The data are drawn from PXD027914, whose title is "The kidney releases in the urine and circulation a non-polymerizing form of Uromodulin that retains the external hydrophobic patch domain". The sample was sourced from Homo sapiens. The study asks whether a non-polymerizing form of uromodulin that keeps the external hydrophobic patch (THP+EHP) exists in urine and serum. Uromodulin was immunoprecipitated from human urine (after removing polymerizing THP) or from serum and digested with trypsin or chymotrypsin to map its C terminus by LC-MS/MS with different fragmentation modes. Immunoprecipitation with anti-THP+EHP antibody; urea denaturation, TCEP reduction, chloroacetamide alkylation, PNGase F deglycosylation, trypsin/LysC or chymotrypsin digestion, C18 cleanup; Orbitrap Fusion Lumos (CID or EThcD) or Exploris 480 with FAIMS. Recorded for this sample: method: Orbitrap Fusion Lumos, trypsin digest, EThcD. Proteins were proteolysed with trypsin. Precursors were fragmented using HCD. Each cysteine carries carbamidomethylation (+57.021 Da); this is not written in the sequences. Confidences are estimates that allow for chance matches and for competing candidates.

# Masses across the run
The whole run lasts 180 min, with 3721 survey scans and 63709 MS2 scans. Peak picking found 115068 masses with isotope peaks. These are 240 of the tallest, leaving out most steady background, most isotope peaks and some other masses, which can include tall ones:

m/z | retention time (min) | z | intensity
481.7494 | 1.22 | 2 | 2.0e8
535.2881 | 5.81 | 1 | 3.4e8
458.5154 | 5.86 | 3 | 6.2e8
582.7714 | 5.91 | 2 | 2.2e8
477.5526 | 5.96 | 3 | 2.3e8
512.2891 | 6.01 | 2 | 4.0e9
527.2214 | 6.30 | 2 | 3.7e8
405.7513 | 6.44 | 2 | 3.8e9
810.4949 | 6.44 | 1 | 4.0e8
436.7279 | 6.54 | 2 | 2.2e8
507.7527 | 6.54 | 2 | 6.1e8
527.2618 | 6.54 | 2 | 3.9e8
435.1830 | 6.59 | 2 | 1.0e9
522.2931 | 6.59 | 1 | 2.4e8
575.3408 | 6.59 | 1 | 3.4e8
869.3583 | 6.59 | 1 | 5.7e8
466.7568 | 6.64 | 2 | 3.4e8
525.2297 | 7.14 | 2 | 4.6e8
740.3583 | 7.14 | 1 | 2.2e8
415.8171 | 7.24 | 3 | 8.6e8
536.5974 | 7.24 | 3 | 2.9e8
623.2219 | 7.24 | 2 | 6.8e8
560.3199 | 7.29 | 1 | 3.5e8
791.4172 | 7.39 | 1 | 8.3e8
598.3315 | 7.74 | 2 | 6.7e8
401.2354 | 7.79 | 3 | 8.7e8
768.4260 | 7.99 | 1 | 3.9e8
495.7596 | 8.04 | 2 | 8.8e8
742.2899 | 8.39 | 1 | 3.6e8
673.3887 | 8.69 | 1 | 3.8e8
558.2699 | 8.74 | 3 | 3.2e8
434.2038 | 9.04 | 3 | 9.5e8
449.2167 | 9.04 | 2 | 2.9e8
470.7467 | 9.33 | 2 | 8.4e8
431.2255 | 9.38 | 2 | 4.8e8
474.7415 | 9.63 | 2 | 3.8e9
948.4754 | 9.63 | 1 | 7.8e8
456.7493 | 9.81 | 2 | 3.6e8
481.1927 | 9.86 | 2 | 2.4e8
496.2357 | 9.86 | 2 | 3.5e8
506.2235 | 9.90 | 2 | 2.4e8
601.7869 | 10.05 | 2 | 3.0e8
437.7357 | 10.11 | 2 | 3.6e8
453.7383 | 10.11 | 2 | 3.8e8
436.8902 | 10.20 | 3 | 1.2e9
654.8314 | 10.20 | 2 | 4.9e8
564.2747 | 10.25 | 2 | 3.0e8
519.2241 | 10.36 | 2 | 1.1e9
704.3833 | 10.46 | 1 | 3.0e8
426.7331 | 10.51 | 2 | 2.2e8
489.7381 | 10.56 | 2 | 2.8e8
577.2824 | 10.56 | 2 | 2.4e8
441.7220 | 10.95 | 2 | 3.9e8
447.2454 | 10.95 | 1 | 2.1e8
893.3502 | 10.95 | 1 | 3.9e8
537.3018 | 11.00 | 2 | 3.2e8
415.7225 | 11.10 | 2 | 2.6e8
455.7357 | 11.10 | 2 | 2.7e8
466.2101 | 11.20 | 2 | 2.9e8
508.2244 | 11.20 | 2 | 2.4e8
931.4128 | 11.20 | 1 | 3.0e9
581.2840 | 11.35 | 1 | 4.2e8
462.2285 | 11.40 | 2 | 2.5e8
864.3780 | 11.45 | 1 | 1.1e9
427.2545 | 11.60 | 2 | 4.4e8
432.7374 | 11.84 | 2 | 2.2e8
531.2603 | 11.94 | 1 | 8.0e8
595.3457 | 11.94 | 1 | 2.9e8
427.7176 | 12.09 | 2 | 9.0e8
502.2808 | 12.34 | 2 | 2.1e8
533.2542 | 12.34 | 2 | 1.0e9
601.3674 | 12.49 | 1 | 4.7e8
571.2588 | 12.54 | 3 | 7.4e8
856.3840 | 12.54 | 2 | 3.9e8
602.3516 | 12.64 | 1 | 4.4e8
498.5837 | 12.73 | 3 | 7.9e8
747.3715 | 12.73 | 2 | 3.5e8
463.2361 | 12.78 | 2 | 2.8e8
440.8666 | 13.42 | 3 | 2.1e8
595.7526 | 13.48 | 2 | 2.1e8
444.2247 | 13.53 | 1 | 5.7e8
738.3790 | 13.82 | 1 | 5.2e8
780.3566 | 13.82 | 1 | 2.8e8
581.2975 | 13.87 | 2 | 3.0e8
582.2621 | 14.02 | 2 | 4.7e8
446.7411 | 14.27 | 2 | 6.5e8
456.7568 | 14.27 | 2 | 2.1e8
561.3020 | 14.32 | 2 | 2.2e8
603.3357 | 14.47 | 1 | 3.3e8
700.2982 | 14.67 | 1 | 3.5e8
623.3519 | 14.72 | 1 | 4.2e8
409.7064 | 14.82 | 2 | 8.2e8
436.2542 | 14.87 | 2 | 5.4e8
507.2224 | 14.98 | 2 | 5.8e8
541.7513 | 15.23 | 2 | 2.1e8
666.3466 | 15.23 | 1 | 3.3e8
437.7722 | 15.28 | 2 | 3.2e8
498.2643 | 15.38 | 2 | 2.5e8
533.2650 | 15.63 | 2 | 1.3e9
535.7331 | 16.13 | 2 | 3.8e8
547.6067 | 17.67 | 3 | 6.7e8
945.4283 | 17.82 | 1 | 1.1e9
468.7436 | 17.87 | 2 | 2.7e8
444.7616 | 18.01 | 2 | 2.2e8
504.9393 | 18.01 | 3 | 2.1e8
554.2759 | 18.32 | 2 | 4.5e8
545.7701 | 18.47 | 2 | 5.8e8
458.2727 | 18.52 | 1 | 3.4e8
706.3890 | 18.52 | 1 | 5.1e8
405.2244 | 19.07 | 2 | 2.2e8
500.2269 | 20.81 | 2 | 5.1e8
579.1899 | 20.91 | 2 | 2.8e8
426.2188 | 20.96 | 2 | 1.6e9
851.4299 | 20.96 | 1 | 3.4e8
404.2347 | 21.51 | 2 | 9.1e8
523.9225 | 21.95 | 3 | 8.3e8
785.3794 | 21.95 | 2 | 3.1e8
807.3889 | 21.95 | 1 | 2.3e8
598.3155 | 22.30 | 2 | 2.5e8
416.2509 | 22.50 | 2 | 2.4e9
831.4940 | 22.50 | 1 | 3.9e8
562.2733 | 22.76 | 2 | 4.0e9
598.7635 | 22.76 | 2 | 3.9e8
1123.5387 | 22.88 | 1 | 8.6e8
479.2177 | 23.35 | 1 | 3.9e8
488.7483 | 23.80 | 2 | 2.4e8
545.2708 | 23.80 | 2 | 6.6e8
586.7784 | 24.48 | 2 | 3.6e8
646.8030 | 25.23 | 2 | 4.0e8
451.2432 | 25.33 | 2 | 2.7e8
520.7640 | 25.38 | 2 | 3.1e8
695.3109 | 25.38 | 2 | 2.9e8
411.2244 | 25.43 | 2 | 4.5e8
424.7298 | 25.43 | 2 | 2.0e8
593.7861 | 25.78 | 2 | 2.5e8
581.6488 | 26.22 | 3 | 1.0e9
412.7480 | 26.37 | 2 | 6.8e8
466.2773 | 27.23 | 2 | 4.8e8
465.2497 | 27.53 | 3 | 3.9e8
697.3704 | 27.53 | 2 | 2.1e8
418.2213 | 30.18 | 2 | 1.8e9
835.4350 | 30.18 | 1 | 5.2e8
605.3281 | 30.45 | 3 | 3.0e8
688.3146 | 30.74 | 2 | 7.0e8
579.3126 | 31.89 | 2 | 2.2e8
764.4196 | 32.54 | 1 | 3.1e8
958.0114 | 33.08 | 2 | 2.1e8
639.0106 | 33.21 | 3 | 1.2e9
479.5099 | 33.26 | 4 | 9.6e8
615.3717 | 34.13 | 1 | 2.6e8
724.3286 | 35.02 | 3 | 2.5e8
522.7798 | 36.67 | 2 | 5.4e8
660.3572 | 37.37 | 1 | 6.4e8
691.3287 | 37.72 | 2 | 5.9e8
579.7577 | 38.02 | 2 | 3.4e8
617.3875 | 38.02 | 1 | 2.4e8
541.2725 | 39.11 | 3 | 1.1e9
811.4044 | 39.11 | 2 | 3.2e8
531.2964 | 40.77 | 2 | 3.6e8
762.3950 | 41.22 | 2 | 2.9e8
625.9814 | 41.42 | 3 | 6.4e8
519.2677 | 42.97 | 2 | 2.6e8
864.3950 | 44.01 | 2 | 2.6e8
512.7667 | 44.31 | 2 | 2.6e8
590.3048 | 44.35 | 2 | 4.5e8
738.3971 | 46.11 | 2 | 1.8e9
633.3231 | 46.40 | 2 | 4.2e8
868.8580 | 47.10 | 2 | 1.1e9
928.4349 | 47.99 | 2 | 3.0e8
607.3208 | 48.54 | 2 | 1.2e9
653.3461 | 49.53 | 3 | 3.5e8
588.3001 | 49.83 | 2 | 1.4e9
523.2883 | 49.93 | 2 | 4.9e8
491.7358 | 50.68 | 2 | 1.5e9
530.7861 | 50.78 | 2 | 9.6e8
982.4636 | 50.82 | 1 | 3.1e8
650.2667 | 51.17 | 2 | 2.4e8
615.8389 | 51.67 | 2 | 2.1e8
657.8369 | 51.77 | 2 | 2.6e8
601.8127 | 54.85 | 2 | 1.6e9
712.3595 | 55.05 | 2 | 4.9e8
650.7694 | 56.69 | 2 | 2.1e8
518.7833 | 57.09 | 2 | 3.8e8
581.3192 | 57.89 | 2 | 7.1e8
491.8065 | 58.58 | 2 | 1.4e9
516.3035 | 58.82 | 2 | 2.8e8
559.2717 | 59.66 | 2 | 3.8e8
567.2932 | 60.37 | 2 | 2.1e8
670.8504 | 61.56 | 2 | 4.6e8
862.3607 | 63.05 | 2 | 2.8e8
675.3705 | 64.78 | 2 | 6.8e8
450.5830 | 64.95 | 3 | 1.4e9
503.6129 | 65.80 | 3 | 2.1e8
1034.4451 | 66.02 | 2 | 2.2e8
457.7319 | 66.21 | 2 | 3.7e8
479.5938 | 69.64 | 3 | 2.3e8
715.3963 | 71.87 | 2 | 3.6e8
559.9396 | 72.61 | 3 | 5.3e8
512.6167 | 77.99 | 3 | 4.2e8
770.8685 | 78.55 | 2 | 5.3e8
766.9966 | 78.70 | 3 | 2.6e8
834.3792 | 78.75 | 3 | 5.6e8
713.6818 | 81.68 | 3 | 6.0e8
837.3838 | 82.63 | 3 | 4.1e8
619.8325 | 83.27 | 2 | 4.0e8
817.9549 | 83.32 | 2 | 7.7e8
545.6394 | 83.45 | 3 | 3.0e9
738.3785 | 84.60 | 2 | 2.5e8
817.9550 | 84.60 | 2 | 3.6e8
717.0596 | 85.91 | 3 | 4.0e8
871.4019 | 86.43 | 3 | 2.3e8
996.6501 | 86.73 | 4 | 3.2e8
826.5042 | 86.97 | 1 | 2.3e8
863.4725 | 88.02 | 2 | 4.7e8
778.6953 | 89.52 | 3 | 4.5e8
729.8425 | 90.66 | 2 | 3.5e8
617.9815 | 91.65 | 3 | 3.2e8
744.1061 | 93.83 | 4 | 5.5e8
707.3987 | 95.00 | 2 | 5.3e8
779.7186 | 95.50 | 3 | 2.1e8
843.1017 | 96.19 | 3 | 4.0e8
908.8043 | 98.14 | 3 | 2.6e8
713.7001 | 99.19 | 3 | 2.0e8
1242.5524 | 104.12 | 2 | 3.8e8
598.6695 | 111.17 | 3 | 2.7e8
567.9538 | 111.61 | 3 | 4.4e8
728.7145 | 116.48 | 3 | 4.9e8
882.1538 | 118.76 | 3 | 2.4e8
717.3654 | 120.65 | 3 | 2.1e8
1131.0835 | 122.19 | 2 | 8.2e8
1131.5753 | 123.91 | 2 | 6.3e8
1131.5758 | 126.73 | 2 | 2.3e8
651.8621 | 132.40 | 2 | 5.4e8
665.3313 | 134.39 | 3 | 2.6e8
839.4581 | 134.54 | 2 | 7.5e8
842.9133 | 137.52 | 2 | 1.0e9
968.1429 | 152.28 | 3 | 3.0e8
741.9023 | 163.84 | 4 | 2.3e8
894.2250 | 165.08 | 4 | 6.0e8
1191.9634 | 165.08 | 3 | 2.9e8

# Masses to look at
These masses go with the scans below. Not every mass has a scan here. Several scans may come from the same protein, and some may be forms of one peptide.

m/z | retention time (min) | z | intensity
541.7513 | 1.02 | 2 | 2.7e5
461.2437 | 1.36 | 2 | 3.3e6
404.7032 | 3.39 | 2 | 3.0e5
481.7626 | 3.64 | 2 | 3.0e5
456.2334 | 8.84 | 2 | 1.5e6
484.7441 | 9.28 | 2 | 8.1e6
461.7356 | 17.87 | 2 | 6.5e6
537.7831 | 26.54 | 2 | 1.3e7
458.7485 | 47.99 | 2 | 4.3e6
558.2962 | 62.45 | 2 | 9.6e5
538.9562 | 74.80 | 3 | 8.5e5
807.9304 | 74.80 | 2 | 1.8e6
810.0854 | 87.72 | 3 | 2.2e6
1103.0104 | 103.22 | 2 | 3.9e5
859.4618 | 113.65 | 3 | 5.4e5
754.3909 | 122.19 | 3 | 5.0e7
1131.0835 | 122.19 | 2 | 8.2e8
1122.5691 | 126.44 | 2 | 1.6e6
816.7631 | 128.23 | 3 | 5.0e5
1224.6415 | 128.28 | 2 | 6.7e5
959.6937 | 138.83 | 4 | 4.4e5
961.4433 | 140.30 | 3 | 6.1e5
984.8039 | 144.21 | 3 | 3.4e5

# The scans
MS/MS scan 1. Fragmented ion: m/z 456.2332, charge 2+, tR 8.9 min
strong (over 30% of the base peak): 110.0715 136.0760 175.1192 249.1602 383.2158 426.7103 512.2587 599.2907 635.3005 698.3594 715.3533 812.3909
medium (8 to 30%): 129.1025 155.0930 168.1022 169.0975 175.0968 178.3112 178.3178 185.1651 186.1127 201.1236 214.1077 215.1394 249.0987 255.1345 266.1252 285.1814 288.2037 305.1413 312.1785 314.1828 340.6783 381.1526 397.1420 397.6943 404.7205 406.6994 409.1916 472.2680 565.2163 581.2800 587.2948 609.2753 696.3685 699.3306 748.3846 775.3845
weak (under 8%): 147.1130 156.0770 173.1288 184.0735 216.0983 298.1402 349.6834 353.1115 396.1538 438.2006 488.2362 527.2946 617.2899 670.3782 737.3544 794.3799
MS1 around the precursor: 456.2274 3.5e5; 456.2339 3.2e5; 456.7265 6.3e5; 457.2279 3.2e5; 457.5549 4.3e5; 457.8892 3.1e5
Hits: none found

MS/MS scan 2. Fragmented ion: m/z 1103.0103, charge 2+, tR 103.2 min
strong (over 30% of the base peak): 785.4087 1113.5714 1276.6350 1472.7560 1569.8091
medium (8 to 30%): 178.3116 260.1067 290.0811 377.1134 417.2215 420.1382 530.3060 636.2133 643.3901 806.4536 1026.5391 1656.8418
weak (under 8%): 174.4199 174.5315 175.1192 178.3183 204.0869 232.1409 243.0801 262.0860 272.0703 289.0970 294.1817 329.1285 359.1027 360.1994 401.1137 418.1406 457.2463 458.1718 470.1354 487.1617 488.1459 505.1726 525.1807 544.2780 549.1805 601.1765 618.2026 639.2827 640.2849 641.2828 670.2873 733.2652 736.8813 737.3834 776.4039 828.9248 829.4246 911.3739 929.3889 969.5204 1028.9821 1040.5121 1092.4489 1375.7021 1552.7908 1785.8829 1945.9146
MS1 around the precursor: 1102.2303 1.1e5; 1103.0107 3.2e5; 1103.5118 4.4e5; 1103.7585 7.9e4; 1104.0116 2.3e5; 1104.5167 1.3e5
Hits: {"MQCESPPVYSGYYLLGQGR": "very high, 99%"}
From: Protein ELFN1 (ELFN1, P0C7U0)
Annotated peaks:
175.1192 y1
232.1409 y2
243.0801 b2-NH3
260.1067 b2
262.0860 internal-CE-CO
272.0703 internal-CE-H2O
289.0970 internal-QC
290.0811 internal-CE
294.1817 internal-PPV
359.1027 internal-CES-H2O
360.1994 y3
377.1134 internal-CES
417.2215 y4
418.1406 internal-QCE
420.1382 b3
457.2463 internal-PPVY
505.1726 internal-QCES
530.3060 y5
544.2780 internal-PPVYS
549.1805 b4
618.2026 b5-H2O
636.2133 b5
643.3901 y6
733.2652 b6
736.8813 y13²⁺
737.3834 y13²⁺ iso1
776.4039 y14-H2O²⁺
785.4087 y14²⁺
806.4536 y7
828.9248 y15²⁺
829.4246 y15²⁺ iso1
911.3739 b8-H2O
929.3889 b8
969.5204 y8
1026.5391 y9
1028.9821 y18-NH3²⁺
1092.4489 b9
1113.5714 y10
1276.6350 y11
1375.7021 y12
1472.7560 y13
1552.7908 y14-NH3
1569.8091 y14
1656.8418 y15
1785.8829 y16
1945.9146 y17

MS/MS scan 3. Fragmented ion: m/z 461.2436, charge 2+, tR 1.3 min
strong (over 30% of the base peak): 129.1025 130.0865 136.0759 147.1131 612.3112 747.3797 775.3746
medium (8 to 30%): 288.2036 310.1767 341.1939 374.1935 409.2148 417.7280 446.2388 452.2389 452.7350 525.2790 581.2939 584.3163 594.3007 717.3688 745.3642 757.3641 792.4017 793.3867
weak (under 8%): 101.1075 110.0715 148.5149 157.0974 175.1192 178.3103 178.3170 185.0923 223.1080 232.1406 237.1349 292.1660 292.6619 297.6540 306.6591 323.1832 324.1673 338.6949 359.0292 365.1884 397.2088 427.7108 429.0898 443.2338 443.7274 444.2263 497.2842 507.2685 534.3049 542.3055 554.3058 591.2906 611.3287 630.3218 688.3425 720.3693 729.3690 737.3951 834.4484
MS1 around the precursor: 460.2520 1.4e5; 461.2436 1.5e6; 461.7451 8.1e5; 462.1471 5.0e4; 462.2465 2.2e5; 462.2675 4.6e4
Hits: {"SPRPSSYK": "very high, 99%"}
From: Plasminogen (PLG, P00747)
Annotated peaks:
101.1075 imm K
129.1025 y1-H2O
130.0865 y1-NH3
136.0759 imm Y
147.1131 y1
157.0974 a2
185.0923 b2
292.1660 y2-H2O
297.6540 b6-H2O²⁺
306.6591 b6²⁺
310.1767 y2
323.1832 b3-H2O
324.1673 b3-NH3
341.1939 b3
397.2088 y3
409.2148 y7-NH3²⁺
417.7280 y7²⁺
452.2389 precursor-H2O²⁺
452.7350 precursor-NH3²⁺
497.2842 a5
507.2685 b5-H2O
525.2790 b5
581.2939 y5
584.3163 a6
594.3007 b6-H2O
612.3112 b6
688.3425 internal-PRPSSY
720.3693 y6-NH3
737.3951 y6
747.3797 a7
757.3641 b7-H2O
775.3746 b7
834.4484 y7

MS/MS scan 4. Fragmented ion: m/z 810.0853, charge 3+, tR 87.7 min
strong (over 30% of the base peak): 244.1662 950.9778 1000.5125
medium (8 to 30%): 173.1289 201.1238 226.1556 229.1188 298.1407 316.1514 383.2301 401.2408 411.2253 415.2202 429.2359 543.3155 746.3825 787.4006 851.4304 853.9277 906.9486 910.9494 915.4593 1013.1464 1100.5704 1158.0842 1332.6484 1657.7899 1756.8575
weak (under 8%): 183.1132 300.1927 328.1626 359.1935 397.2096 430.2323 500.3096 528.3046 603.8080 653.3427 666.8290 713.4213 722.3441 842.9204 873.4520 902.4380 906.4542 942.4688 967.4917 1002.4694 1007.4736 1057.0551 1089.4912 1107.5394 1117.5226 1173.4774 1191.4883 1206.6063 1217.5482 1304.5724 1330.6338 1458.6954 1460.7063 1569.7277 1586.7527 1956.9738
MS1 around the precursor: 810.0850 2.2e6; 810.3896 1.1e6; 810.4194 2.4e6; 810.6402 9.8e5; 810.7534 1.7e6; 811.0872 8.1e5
Hits: {"LDSLVAQQLQSKN[Deamidated]ECGILADPK": "high, 95%"}
From: IgGFc-binding protein (FCGBP, Q9Y6R7)
Annotated peaks:
201.1238 a2
226.1556 y2-H2O
229.1188 b2
244.1662 y2
298.1407 b3-H2O
300.1927 internal-SLV
316.1514 b3
328.1626 internal-AQQ
359.1935 y3
397.2096 internal-LADP
401.2408 a4
411.2253 b4-H2O
415.2202 internal-DSLV
429.2359 b4
430.2323 y4
500.3096 a5
528.3046 b5
543.3155 y5
666.8290 y12²⁺
713.4213 y7
722.3441 y13-NH3²⁺
787.4006 y14²⁺
842.9204 y15-NH3²⁺
851.4304 y15²⁺
873.4520 y8
906.4542 y16-H2O²⁺
906.9486 y16-NH3²⁺
915.4593 y16²⁺
942.4688 y17-NH3²⁺
950.9778 y17²⁺
1000.5125 y18²⁺
1057.0551 y19²⁺
1100.5704 y20²⁺
1117.5226 y10
1158.0842 y21²⁺
1332.6484 y12
1460.7063 y13

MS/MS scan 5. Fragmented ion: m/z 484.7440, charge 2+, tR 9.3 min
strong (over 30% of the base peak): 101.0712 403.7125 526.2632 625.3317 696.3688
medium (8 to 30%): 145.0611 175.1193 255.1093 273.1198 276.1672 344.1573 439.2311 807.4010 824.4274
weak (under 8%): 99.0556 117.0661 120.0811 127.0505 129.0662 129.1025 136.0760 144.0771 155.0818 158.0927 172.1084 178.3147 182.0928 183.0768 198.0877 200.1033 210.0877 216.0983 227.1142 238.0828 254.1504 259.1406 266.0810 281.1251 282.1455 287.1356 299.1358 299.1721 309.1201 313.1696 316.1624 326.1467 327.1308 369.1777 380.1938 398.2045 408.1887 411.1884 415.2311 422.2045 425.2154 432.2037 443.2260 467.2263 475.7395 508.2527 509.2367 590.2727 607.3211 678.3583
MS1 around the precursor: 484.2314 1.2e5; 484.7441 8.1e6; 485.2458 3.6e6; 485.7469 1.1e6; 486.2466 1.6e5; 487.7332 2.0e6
Hits: {"GSQAVSYTR": "very high, 99%"}
From: IgGFc-binding protein (FCGBP, Q9Y6R7)
Annotated peaks:
101.0712 imm Q
117.0661 a2
127.0505 b2-H2O
136.0760 imm Y
145.0611 b2
158.0927 y1-NH3
172.1084 internal-QA-CO
175.1193 y1
198.0877 internal-SQ-H2O
200.1033 internal-QA
216.0983 internal-SQ
255.1093 b3-H2O
259.1406 y2-NH3
273.1198 b3
276.1672 y2
287.1356 internal-SQA
299.1721 internal-QAV
313.1696 y5²⁺
316.1624 a4
326.1467 b4-H2O
327.1308 b4-NH3
344.1573 b4
403.7125 y7-H2O²⁺
415.2311 a5
422.2045 y3-NH3
425.2154 b5-H2O
439.2311 y3
443.2260 b5
475.7395 precursor-H2O²⁺
508.2527 y4-H2O
509.2367 y4-NH3
526.2632 y4
607.3211 y5-H2O
625.3317 y5
678.3583 y6-H2O
696.3688 y6
807.4010 y7-NH3
824.4274 y7

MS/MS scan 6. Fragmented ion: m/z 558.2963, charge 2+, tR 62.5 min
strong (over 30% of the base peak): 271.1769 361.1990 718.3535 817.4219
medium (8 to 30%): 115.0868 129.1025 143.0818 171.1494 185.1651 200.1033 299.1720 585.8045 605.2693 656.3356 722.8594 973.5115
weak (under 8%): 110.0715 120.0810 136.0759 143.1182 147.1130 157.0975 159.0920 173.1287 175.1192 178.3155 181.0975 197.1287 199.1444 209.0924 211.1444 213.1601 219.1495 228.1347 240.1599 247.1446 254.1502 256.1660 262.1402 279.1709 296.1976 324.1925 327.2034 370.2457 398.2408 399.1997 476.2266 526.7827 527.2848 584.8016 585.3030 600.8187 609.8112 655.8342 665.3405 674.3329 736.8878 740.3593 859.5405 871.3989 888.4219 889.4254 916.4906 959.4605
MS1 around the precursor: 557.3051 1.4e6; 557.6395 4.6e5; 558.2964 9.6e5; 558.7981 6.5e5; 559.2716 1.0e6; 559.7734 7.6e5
Hits: {"AAGVVIEDWR": "very high, 99%"}
From: IgGFc-binding protein (FCGBP, Q9Y6R7)
Annotated peaks:
115.0868 a2
129.1025 internal-GV-CO
143.0818 b2
157.0975 internal-GV
159.0920 imm W
171.1494 internal-VV-CO
175.1192 y1
185.1651 internal-VI-CO
199.1444 internal-VV
200.1033 b3
213.1601 internal-VI
228.1347 internal-AGV
256.1660 internal-GVV
271.1769 a4
299.1720 b4
327.2034 internal-AGVV
361.1990 y2
370.2457 a5
398.2408 b5
476.2266 y3
605.2693 y4
718.3535 y5
817.4219 y6
916.4906 y7
973.5115 y8

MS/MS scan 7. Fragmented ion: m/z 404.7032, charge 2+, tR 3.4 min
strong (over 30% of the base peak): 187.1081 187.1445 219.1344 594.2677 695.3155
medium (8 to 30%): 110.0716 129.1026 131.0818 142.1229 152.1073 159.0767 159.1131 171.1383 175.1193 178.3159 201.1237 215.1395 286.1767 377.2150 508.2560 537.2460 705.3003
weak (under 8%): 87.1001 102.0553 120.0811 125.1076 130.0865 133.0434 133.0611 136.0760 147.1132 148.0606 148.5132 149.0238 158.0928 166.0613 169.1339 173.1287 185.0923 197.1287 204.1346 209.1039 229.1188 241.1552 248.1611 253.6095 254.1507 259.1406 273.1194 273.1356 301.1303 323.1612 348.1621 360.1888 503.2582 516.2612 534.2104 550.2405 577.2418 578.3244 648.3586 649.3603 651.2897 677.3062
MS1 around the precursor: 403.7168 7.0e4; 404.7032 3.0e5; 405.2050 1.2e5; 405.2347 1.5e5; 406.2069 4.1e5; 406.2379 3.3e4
Hits: {"LTGCTTR": "very high, 99%"}
From: IgGFc-binding protein (FCGBP, Q9Y6R7)
Annotated peaks:
131.0818 internal-TG-CO
133.0434 imm C(cam)
158.0928 y1-NH3
159.0767 internal-TG
175.1193 y1
187.1445 a2
197.1287 b2-H2O
215.1395 b2
254.1507 b3-H2O
259.1406 y2-NH3
348.1621 y6²⁺
360.1888 y3-NH3
377.2150 y3
537.2460 y4
577.2418 y5-NH3
594.2677 y5
677.3062 y6-H2O
695.3155 y6

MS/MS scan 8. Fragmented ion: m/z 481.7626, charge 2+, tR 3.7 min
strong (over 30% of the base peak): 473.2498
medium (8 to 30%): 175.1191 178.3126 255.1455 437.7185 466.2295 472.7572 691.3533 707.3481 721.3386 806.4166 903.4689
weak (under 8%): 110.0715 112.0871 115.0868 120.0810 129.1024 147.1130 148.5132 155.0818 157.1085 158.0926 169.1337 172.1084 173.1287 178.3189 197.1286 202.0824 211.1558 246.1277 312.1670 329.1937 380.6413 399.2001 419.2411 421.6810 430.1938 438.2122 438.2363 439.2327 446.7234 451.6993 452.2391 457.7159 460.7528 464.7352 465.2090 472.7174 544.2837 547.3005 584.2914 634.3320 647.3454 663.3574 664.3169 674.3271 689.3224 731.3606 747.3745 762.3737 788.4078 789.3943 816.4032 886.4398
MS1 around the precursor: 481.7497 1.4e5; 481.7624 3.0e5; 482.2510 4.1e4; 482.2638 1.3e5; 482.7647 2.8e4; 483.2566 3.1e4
Hits: {"RVYQSGPR": "very high, 99%"}
From: IgGFc-binding protein (FCGBP, Q9Y6R7)
Annotated peaks:
112.0871 imm R-NH3
155.0818 internal-GP
157.1085 y1-H2O
158.0926 y1-NH3
175.1191 y1
255.1455 y2-NH3
312.1670 y3-NH3
329.1937 y3
399.2001 y4-NH3
419.2411 b3
472.7572 precursor-H2O²⁺
473.2498 precursor-NH3²⁺
544.2837 y5
547.3005 b4
634.3320 b5
663.3574 a6
674.3271 b6-NH3
691.3533 b6
707.3481 y6
788.4078 b7
789.3943 y7-NH3
806.4166 y7

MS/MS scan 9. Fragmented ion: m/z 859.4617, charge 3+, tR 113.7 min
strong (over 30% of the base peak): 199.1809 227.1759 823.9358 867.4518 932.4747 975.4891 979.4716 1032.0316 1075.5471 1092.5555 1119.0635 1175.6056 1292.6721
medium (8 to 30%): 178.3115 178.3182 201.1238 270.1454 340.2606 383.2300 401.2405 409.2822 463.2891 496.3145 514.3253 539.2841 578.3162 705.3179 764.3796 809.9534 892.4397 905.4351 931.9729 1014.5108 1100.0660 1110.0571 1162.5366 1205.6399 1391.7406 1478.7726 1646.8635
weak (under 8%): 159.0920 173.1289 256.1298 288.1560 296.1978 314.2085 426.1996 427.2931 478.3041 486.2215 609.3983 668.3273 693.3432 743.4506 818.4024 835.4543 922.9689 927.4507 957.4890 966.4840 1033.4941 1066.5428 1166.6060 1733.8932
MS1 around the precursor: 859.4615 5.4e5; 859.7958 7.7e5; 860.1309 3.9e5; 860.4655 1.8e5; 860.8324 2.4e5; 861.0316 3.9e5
Hits: {"LLISSLSESPASVSILSQADN[Deamidated]TSKK": "very high, 98%"}
From: IgGFc-binding protein (FCGBP, Q9Y6R7)
Annotated peaks:
173.1289 internal-IS-CO
199.1809 a2
201.1238 internal-IS
227.1759 b2
256.1298 internal-SPA
270.1454 internal-ISS-H2O
288.1560 internal-ISS
296.1978 internal-LIS-H2O
314.2085 internal-LIS
340.2606 b3
401.2405 internal-LISS
409.2822 b4-H2O
427.2931 b4
463.2891 y4
496.3145 b5-H2O
514.3253 b5
578.3162 y5
609.3983 b6-H2O
693.3432 y6
764.3796 y7
823.9358 y16²⁺
867.4518 y17²⁺
892.4397 y8
922.9689 y18-H2O²⁺
931.9729 y18²⁺
932.4747 y18²⁺ iso1
966.4840 y19-H2O²⁺
975.4891 y19²⁺
979.4716 y9
1032.0316 y20²⁺
1066.5428 y21-H2O²⁺
1075.5471 y21²⁺
1092.5555 y10
1110.0571 y22-H2O²⁺
1119.0635 y22²⁺
1166.6060 y23-H2O²⁺
1175.6056 y23²⁺
1205.6399 y11
1292.6721 y12
1391.7406 y13
1478.7726 y14
1646.8635 y16
1733.8932 y17

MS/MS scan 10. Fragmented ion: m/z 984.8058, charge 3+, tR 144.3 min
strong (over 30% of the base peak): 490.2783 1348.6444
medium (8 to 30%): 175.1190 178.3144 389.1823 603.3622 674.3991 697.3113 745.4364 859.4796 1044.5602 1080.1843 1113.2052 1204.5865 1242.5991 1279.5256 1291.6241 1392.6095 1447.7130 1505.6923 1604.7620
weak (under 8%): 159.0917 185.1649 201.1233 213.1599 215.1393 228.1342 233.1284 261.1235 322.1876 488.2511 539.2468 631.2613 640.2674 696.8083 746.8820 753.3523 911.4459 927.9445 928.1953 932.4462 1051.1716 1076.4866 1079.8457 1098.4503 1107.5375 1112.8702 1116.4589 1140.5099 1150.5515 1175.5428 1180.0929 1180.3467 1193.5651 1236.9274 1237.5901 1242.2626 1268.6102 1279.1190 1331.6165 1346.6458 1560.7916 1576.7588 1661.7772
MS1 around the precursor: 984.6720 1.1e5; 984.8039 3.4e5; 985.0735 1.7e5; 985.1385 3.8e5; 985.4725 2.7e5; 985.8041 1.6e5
Hits: {"RFDFMGTCTYLLVGSCGQNAALPAFR": "very high, 99%"}
From: IgGFc-binding protein (FCGBP, Q9Y6R7)
Annotated peaks:
175.1190 y1
185.1649 internal-LV-CO
213.1599 internal-LV
322.1876 y2
490.2783 y4
603.3622 y5
631.2613 b10-H2O²⁺
640.2674 b10²⁺
674.3991 y6
696.8083 b11²⁺
697.3113 b5
745.4364 y7
753.3523 b12²⁺
859.4796 y8
1044.5602 y10
1098.4503 b9-H2O
1116.4589 b9
1204.5865 y11
1279.5256 b10
1291.6241 y12
1331.6165 y13-NH3
1348.6444 y13
1392.6095 b11
1447.7130 y14
1505.6923 b12
1560.7916 y15
1576.7588 a13
1604.7620 b13
1661.7772 b14

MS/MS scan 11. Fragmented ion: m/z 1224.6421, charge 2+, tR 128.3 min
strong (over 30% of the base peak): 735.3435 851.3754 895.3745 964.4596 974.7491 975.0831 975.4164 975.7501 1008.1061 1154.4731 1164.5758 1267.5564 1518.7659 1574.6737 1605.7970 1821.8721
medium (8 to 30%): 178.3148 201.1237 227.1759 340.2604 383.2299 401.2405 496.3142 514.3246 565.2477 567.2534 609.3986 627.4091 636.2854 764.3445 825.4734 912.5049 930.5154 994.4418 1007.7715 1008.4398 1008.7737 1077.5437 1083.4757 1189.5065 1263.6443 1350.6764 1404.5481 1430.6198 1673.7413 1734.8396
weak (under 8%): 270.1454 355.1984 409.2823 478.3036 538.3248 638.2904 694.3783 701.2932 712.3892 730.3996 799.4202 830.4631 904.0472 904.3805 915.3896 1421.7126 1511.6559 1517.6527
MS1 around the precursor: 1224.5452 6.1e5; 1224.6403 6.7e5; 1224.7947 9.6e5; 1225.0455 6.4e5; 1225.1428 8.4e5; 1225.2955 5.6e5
Compared with scan 9, the neutral mass is about 128.09 Da lighter. Shared peaks include scan 9's b2, b3 and b5. Shifted by that mass: that scan's y6 to 565.2477 (y5 here), y7 to 636.2854 (y6 here), y8 to 764.3445 (y7 here), y9 to 851.3754 (y8 here), y10 to 964.4596 (y9 here).
Hits: {"LLISSLSESPASVSILSQADN[Deamidated]TSK": "high, 90%"}
From: IgGFc-binding protein (FCGBP, Q9Y6R7)
Annotated peaks:
201.1237 internal-IS
227.1759 b2
340.2604 b3
355.1984 internal-PASV
401.2405 internal-LISS
409.2823 b4-H2O
496.3142 b5-H2O
514.3246 b5
565.2477 y5
609.3986 b6-H2O
627.4091 b6
636.2854 y6
764.3445 y7
825.4734 b8-H2O
851.3754 y8
912.5049 b9-H2O
930.5154 b9
964.4596 y9
1077.5437 y10
1164.5758 y11
1263.6443 y12
1350.6764 y13
1421.7126 y14
1518.7659 y15
1605.7970 y16
1734.8396 y17
1821.8721 y18

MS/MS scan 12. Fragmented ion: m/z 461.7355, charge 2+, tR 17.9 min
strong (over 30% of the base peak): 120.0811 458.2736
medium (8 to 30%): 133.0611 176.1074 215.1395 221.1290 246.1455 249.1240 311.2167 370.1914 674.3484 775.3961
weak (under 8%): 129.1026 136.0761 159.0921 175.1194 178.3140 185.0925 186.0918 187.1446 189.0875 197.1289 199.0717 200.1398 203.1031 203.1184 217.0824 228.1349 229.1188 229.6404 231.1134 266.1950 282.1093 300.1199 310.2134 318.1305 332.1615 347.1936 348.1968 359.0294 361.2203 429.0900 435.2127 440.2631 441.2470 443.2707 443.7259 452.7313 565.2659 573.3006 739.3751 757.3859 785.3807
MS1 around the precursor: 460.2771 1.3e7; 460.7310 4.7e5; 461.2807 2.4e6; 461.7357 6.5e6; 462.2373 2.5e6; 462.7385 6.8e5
Hits: {"FTTDPSVR": "very high, 99%"}
From: Plasminogen (PLG, P00747)
Annotated peaks:
120.0811 imm F
175.1194 y1
185.0925 internal-PS
189.0875 internal-TD-CO
199.0717 internal-TD-H2O
203.1031 internal-TT
217.0824 internal-TD
221.1290 a2
229.6404 y4²⁺
231.1134 b2-H2O
249.1240 b2
282.1093 internal-DPS-H2O
300.1199 internal-DPS
318.1305 internal-TTD
332.1615 b3-H2O
361.2203 y3
440.2631 y4-H2O
441.2470 y4-NH3
452.7313 precursor-H2O²⁺
458.2736 y4
573.3006 y5
674.3484 y6
757.3859 y7-H2O
775.3961 y7

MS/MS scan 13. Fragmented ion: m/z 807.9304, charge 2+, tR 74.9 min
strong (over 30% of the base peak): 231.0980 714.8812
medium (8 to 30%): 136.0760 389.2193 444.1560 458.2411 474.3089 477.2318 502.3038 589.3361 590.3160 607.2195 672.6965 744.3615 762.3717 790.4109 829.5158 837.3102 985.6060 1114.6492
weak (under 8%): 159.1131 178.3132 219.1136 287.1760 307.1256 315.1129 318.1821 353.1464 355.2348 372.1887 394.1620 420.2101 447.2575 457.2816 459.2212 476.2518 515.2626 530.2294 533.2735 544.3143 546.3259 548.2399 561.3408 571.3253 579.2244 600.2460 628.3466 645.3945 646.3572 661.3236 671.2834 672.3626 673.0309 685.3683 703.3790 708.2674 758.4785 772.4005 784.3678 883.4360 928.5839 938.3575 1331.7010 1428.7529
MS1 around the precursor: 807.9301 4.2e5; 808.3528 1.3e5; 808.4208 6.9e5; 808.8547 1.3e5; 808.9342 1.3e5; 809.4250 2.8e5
Hits: {"SVPGCEGVALVVAQTK": "very high, 99%"}
From: IgGFc-binding protein (FCGBP, Q9Y6R7)
Annotated peaks:
159.1131 a2
315.1129 internal-PGC
444.1560 internal-PGCE
447.2575 y4
546.3259 y5
600.2460 internal-PGCEGV
645.3945 y6
714.8812 y14²⁺
758.4785 y7
829.5158 y8
928.5839 y9
985.6060 y10
1114.6492 y11
1331.7010 y13
1428.7529 y14

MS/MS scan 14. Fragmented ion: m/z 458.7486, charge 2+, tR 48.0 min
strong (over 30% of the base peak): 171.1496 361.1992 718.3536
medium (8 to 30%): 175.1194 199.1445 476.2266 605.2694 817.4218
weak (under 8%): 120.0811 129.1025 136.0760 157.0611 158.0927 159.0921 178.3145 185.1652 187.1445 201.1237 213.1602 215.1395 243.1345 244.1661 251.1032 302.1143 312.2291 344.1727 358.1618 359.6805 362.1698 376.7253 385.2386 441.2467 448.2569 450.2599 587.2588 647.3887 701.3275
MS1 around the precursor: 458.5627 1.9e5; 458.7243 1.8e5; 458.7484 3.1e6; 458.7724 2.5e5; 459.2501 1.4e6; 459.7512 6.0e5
Compared with scan 6, the neutral mass is about 199.10 Da lighter. The peaks in common include scan 6's y1, y2, y3, y4, y5 and y6. Moved by the same mass: scan 6's b5 to 199.1445 (b2 here).
Hits: {"VVIEDWR": "very high, 99%"}
From: IgGFc-binding protein (FCGBP, Q9Y6R7)
Annotated peaks:
158.0927 y1-NH3
159.0921 imm W
171.1496 a2
175.1194 y1
185.1652 internal-VI-CO
199.1445 b2
213.1602 internal-VI
215.1395 internal-IE-CO
243.1345 internal-IE
302.1143 internal-DW
312.2291 b3
344.1727 y2-NH3
358.1618 internal-IED
359.6805 y5²⁺
361.1992 y2
476.2266 y3
587.2588 y4-H2O
605.2694 y4
701.3275 y5-NH3
718.3536 y5
817.4218 y6

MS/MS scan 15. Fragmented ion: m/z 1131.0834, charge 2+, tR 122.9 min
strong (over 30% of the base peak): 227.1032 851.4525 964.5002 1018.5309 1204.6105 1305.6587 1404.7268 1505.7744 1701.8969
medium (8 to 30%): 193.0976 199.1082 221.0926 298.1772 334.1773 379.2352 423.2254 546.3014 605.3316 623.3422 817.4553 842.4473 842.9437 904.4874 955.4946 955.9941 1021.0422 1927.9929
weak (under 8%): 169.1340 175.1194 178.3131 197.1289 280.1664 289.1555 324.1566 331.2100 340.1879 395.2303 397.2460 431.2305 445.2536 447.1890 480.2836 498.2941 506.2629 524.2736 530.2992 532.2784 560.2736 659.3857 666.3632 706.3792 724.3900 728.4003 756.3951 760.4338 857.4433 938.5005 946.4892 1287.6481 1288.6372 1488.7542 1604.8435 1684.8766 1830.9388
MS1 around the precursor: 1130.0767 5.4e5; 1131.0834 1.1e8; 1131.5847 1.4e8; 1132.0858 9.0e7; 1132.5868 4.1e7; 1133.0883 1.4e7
Hits: {"GYLPEPVTVTWNSGTLTNGVR": "very high, 99%"}
Annotated peaks:
169.1340 internal-PV-CO
175.1194 y1
193.0976 a2
197.1289 internal-PV
199.1082 internal-PE-CO
221.0926 b2
227.1032 internal-PE
280.1664 internal-PVT-H2O
298.1772 internal-PVT
324.1566 internal-PEP
331.2100 y3
334.1773 b3
340.1879 internal-LPE
397.2460 internal-PVTV
423.2254 internal-PEPV
431.2305 b4
445.2536 y4
498.2941 internal-PVTVT
524.2736 internal-PEPVT
532.2784 a5
546.3014 y5
560.2736 b5
623.3422 internal-PEPVTV
659.3857 y6
728.4003 a7
756.3951 b7
760.4338 y7
817.4553 y8
842.4473 y16-H2O²⁺
842.9437 y16-NH3²⁺
851.4525 y16²⁺
857.4433 b8
904.4874 y9
938.5005 b9-H2O
955.4946 y18-H2O²⁺
955.9941 y18-NH3²⁺
964.5002 y18²⁺
1018.5309 y10
1021.0422 y19²⁺
1204.6105 y11
1287.6481 y12-H2O
1288.6372 y12-NH3
1305.6587 y12
1404.7268 y13
1488.7542 y14-NH3
1505.7744 y14
1604.8435 y15
1684.8766 y16-NH3
1701.8969 y16
1830.9388 y17
1927.9929 y18

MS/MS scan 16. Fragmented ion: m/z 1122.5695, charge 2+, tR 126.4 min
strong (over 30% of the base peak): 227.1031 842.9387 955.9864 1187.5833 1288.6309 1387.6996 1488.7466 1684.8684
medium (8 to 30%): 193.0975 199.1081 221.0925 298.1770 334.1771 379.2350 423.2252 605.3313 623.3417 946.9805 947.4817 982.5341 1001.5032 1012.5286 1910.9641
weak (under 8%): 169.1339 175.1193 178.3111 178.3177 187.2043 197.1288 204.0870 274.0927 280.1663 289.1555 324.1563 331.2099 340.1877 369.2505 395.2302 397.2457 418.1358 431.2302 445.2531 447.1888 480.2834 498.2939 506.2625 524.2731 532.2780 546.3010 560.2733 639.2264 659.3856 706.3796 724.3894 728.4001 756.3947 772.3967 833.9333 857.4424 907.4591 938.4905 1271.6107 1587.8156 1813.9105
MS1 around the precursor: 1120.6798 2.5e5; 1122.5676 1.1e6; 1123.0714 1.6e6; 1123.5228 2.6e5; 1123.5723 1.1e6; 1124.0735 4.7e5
Compared with scan 15, the neutral mass is about 17.03 Da lighter. The peaks in common include that scan's b5, b7, b8, y1, y3, y4, y5 and y6. Moved by the same mass: scan 15's y10 to 1001.5032, y11 to 1187.5833, y12 to 1288.6309, y13 to 1387.6996, y14 to 1488.7466.
Hits: {"GYLPEPVTVTWN[Ammonia-loss]SGTLTNGVR": "moderate, 70%"}
Annotated peaks:
169.1339 internal-PV-CO
175.1193 y1
193.0975 a2
197.1288 internal-PV
199.1081 internal-PE-CO
221.0925 b2
227.1031 internal-PE
280.1663 internal-PVT-H2O
298.1770 internal-PVT
324.1563 internal-PEP
331.2099 y3
334.1771 b3
340.1877 internal-LPE
397.2457 internal-PVTV
423.2252 internal-PEPV
431.2302 b4
445.2531 y4
498.2939 internal-PVTVT
524.2731 internal-PEPVT
532.2780 a5
546.3010 y5
560.2733 b5
623.3417 internal-PEPVTV
659.3856 y6
728.4001 a7
756.3947 b7
833.9333 y16-H2O²⁺
842.9387 y16²⁺
857.4424 b8
907.4591 y17²⁺
946.9805 y18-H2O²⁺
947.4817 y18-NH3²⁺
955.9864 y18²⁺
1001.5032 y10
1012.5286 y19²⁺
1187.5833 y11
1271.6107 y12-NH3
1288.6309 y12
1387.6996 y13
1488.7466 y14
1587.8156 y15
1684.8684 y16
1813.9105 y17
1910.9641 y18

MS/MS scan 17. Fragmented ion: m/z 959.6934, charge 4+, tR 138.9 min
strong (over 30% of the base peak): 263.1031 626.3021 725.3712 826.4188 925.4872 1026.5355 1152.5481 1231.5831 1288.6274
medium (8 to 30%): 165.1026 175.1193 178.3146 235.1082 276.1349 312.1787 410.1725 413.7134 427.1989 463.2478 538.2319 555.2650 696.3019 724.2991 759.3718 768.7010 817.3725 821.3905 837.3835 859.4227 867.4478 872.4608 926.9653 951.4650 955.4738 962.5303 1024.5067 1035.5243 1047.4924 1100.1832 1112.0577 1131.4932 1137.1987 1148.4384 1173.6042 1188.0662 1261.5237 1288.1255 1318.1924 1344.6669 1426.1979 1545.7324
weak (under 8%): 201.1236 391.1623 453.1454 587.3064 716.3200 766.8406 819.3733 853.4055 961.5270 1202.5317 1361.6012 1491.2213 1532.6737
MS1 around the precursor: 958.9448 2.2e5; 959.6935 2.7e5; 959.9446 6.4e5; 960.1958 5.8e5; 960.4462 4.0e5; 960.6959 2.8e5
Hits: {"FDFQGTCEYLLSAPCHGPPLGAEN[Deamidated]FTVTVANEHR": "very high, 99%"}
From: IgGFc-binding protein (FCGBP, Q9Y6R7)
Annotated peaks:
175.1193 y1
201.1236 internal-LS
235.1082 a2
263.1031 b2
276.1349 internal-FQ
312.1787 y2
391.1623 internal-DFQ
410.1725 b3
413.7134 y7²⁺
453.1454 internal-CEY
463.2478 y8²⁺
538.2319 b4
555.2650 y4
587.3064 y10²⁺
626.3021 y5
696.3019 b6
725.3712 y6
768.7010 y21³⁺
821.3905 y23³⁺
826.4188 y7
925.4872 y8
926.9653 y17²⁺
955.4738 y18²⁺
1026.5355 y9
1047.4924 y28³⁺
1100.1832 y30³⁺
1148.4384 b9
1152.5481 y21²⁺
1173.6042 y10
1188.0662 y22²⁺
1231.5831 y23²⁺
1261.5237 b10
1288.1255 y24²⁺
1288.6274 y11
1344.6669 y25²⁺
1426.1979 y26²⁺
1532.6737 b13
1545.7324 y14

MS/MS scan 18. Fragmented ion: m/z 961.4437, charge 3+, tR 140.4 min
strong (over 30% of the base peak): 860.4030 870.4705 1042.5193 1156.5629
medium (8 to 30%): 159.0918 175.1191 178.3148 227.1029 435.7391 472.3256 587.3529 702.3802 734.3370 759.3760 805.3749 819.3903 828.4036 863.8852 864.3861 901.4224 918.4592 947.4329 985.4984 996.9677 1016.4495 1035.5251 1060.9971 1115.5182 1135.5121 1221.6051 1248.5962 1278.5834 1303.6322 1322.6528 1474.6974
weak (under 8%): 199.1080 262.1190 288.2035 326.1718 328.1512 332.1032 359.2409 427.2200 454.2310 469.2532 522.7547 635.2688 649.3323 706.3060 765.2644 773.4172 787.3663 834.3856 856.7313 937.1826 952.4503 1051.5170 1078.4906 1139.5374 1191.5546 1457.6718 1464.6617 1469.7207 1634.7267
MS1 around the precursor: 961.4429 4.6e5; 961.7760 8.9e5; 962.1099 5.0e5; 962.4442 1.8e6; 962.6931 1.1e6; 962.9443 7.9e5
Hits: {"VPSSYAEALCGLCGNFNGDPADDLALR": "very high, 99%"}
From: IgGFc-binding protein (FCGBP, Q9Y6R7)
Annotated peaks:
175.1191 y1
262.1190 internal-NF
288.2035 y2
332.1032 internal-CGN
359.2409 y3
435.7391 y8²⁺
472.3256 y4
587.3529 y5
635.2688 internal-PSSYAE
702.3802 y6
734.3370 b7
773.4172 y7
787.3663 b8-H2O
805.3749 b8
870.4705 y8
918.4592 b9
985.4984 y9
1042.5193 y10
1078.4906 b10
1135.5121 b11
1156.5629 y11
1248.5962 b12
1303.6322 y12
1457.6718 y14-NH3
1474.6974 y14
1634.7267 y15

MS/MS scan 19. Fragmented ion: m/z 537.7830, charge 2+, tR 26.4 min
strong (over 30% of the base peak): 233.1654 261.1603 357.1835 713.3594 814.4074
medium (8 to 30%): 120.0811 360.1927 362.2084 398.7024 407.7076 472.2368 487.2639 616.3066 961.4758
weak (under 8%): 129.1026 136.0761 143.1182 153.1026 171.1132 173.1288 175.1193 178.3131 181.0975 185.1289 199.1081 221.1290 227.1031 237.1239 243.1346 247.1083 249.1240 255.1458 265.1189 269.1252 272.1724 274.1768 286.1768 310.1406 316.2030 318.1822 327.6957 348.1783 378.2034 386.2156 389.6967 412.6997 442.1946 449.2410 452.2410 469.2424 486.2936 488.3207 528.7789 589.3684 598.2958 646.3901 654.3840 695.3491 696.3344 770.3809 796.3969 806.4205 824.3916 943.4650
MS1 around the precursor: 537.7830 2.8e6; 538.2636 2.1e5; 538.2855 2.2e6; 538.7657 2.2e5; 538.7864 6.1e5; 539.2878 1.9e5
Hits: {"IFTPETNPR": "very high, 99%"}
From: Plasminogen (PLG, P00747)
Annotated peaks:
120.0811 imm F
171.1132 internal-TP-CO
175.1193 y1
181.0975 internal-TP-H2O
199.1081 internal-TP
221.1290 internal-FT-CO
227.1031 internal-PE
233.1654 a2
249.1240 internal-FT
255.1458 y2-NH3
261.1603 b2
272.1724 y2
348.1783 y6-H2O²⁺
357.1835 y6²⁺
362.2084 b3
386.2156 y3
398.7024 y7-H2O²⁺
407.7076 y7²⁺
442.1946 internal-PETN
472.2368 y8-H2O²⁺
487.2639 y4
528.7789 precursor-H2O²⁺
598.2958 y5-H2O
616.3066 y5
695.3491 y6-H2O
696.3344 y6-NH3
713.3594 y6
796.3969 y7-H2O
814.4074 y7
943.4650 y8-H2O
961.4758 y8

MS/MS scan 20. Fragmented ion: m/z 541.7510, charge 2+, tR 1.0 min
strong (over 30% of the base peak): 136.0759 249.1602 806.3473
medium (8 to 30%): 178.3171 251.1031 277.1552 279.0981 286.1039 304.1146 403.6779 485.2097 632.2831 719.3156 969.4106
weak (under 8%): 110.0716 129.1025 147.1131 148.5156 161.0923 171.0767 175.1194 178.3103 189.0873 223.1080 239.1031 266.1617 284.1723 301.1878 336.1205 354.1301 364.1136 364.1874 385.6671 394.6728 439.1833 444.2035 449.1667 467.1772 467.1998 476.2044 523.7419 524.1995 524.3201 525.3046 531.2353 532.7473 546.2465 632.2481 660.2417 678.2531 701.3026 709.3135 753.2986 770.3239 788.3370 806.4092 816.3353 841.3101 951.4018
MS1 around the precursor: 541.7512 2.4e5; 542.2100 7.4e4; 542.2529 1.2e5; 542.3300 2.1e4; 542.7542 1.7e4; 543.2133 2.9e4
Hits: {"IYSSTSCHK": "very high, 99%"}
From: Pro-cathepsin H (CTSH, P09668)
Annotated peaks:
110.0716 imm H
129.1025 y1-H2O
136.0759 imm Y
147.1131 y1
161.0923 internal-ST-CO
171.0767 internal-ST-H2O
189.0873 internal-ST
223.1080 internal-YS-CO
249.1602 a2
251.1031 internal-YS
266.1617 y2-H2O
277.1552 b2
284.1723 y2
364.1874 b3
394.6728 y7-H2O²⁺
403.6779 y7²⁺
439.1833 internal-YSST
444.2035 y3
476.2044 y8-H2O²⁺
485.2097 y8²⁺
531.2353 y4
532.7473 precursor-H2O²⁺
632.2831 y5
701.3026 y6-H2O
719.3156 y6
788.3370 y7-H2O
806.3473 y7
951.4018 y8-H2O
969.4106 y8

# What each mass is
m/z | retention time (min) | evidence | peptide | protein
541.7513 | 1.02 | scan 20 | IYSSTSCHK | CTSH
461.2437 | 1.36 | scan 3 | SPRPSSYK | PLG
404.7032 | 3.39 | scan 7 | LTGCTTR | FCGBP
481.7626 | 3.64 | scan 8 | RVYQSGPR | FCGBP
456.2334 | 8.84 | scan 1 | not assigned | -
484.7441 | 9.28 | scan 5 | GSQAVSYTR | FCGBP
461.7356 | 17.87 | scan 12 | FTTDPSVR | PLG
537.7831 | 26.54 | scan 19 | IFTPETNPR | PLG
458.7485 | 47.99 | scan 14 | VVIEDWR | FCGBP
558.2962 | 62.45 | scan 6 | AAGVVIEDWR | FCGBP
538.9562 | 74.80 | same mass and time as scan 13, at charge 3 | SVPGCEGVALVVAQTK | FCGBP
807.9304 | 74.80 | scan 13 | SVPGCEGVALVVAQTK | FCGBP
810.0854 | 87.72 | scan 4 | LDSLVAQQLQSKN[Deamidated]ECGILADPK | FCGBP
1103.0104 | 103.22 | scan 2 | MQCESPPVYSGYYLLGQGR | ELFN1
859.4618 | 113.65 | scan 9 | LLISSLSESPASVSILSQADN[Deamidated]TSKK | FCGBP
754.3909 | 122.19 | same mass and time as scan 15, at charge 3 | GYLPEPVTVTWNSGTLTNGVR | -
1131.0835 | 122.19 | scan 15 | GYLPEPVTVTWNSGTLTNGVR | -
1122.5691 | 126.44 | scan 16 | GYLPEPVTVTWN[Ammonia-loss]SGTLTNGVR (uncertain) | -
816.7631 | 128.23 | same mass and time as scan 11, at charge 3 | LLISSLSESPASVSILSQADN[Deamidated]TSK | FCGBP
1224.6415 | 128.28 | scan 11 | LLISSLSESPASVSILSQADN[Deamidated]TSK | FCGBP
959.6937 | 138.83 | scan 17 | FDFQGTCEYLLSAPCHGPPLGAEN[Deamidated]FTVTVANEHR | FCGBP
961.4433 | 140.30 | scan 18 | VPSSYAEALCGLCGNFNGDPADDLALR | FCGBP
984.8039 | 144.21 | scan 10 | RFDFMGTCTYLLVGSCGQNAALPAFR | FCGBP

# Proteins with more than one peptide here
- Scans 3, 12 and 19: 3 peptides of Plasminogen (PLG, P00747). These scans cover residues 438-445, 515-523 and 627-634 of its 810 residues.
- Scans 4, 5, 6, 7, 8, 9, 10, 11, 13, 14, 17 and 18: 12 peptides of IgGFc-binding protein (FCGBP, Q9Y6R7). These scans cover residues 55-79, 350-365, 569-576, 879-904, 991-1017, 1051-1072, 1932-1941, 2122-2130, 3289-3322 and 5144-5150 of its 5405 residues.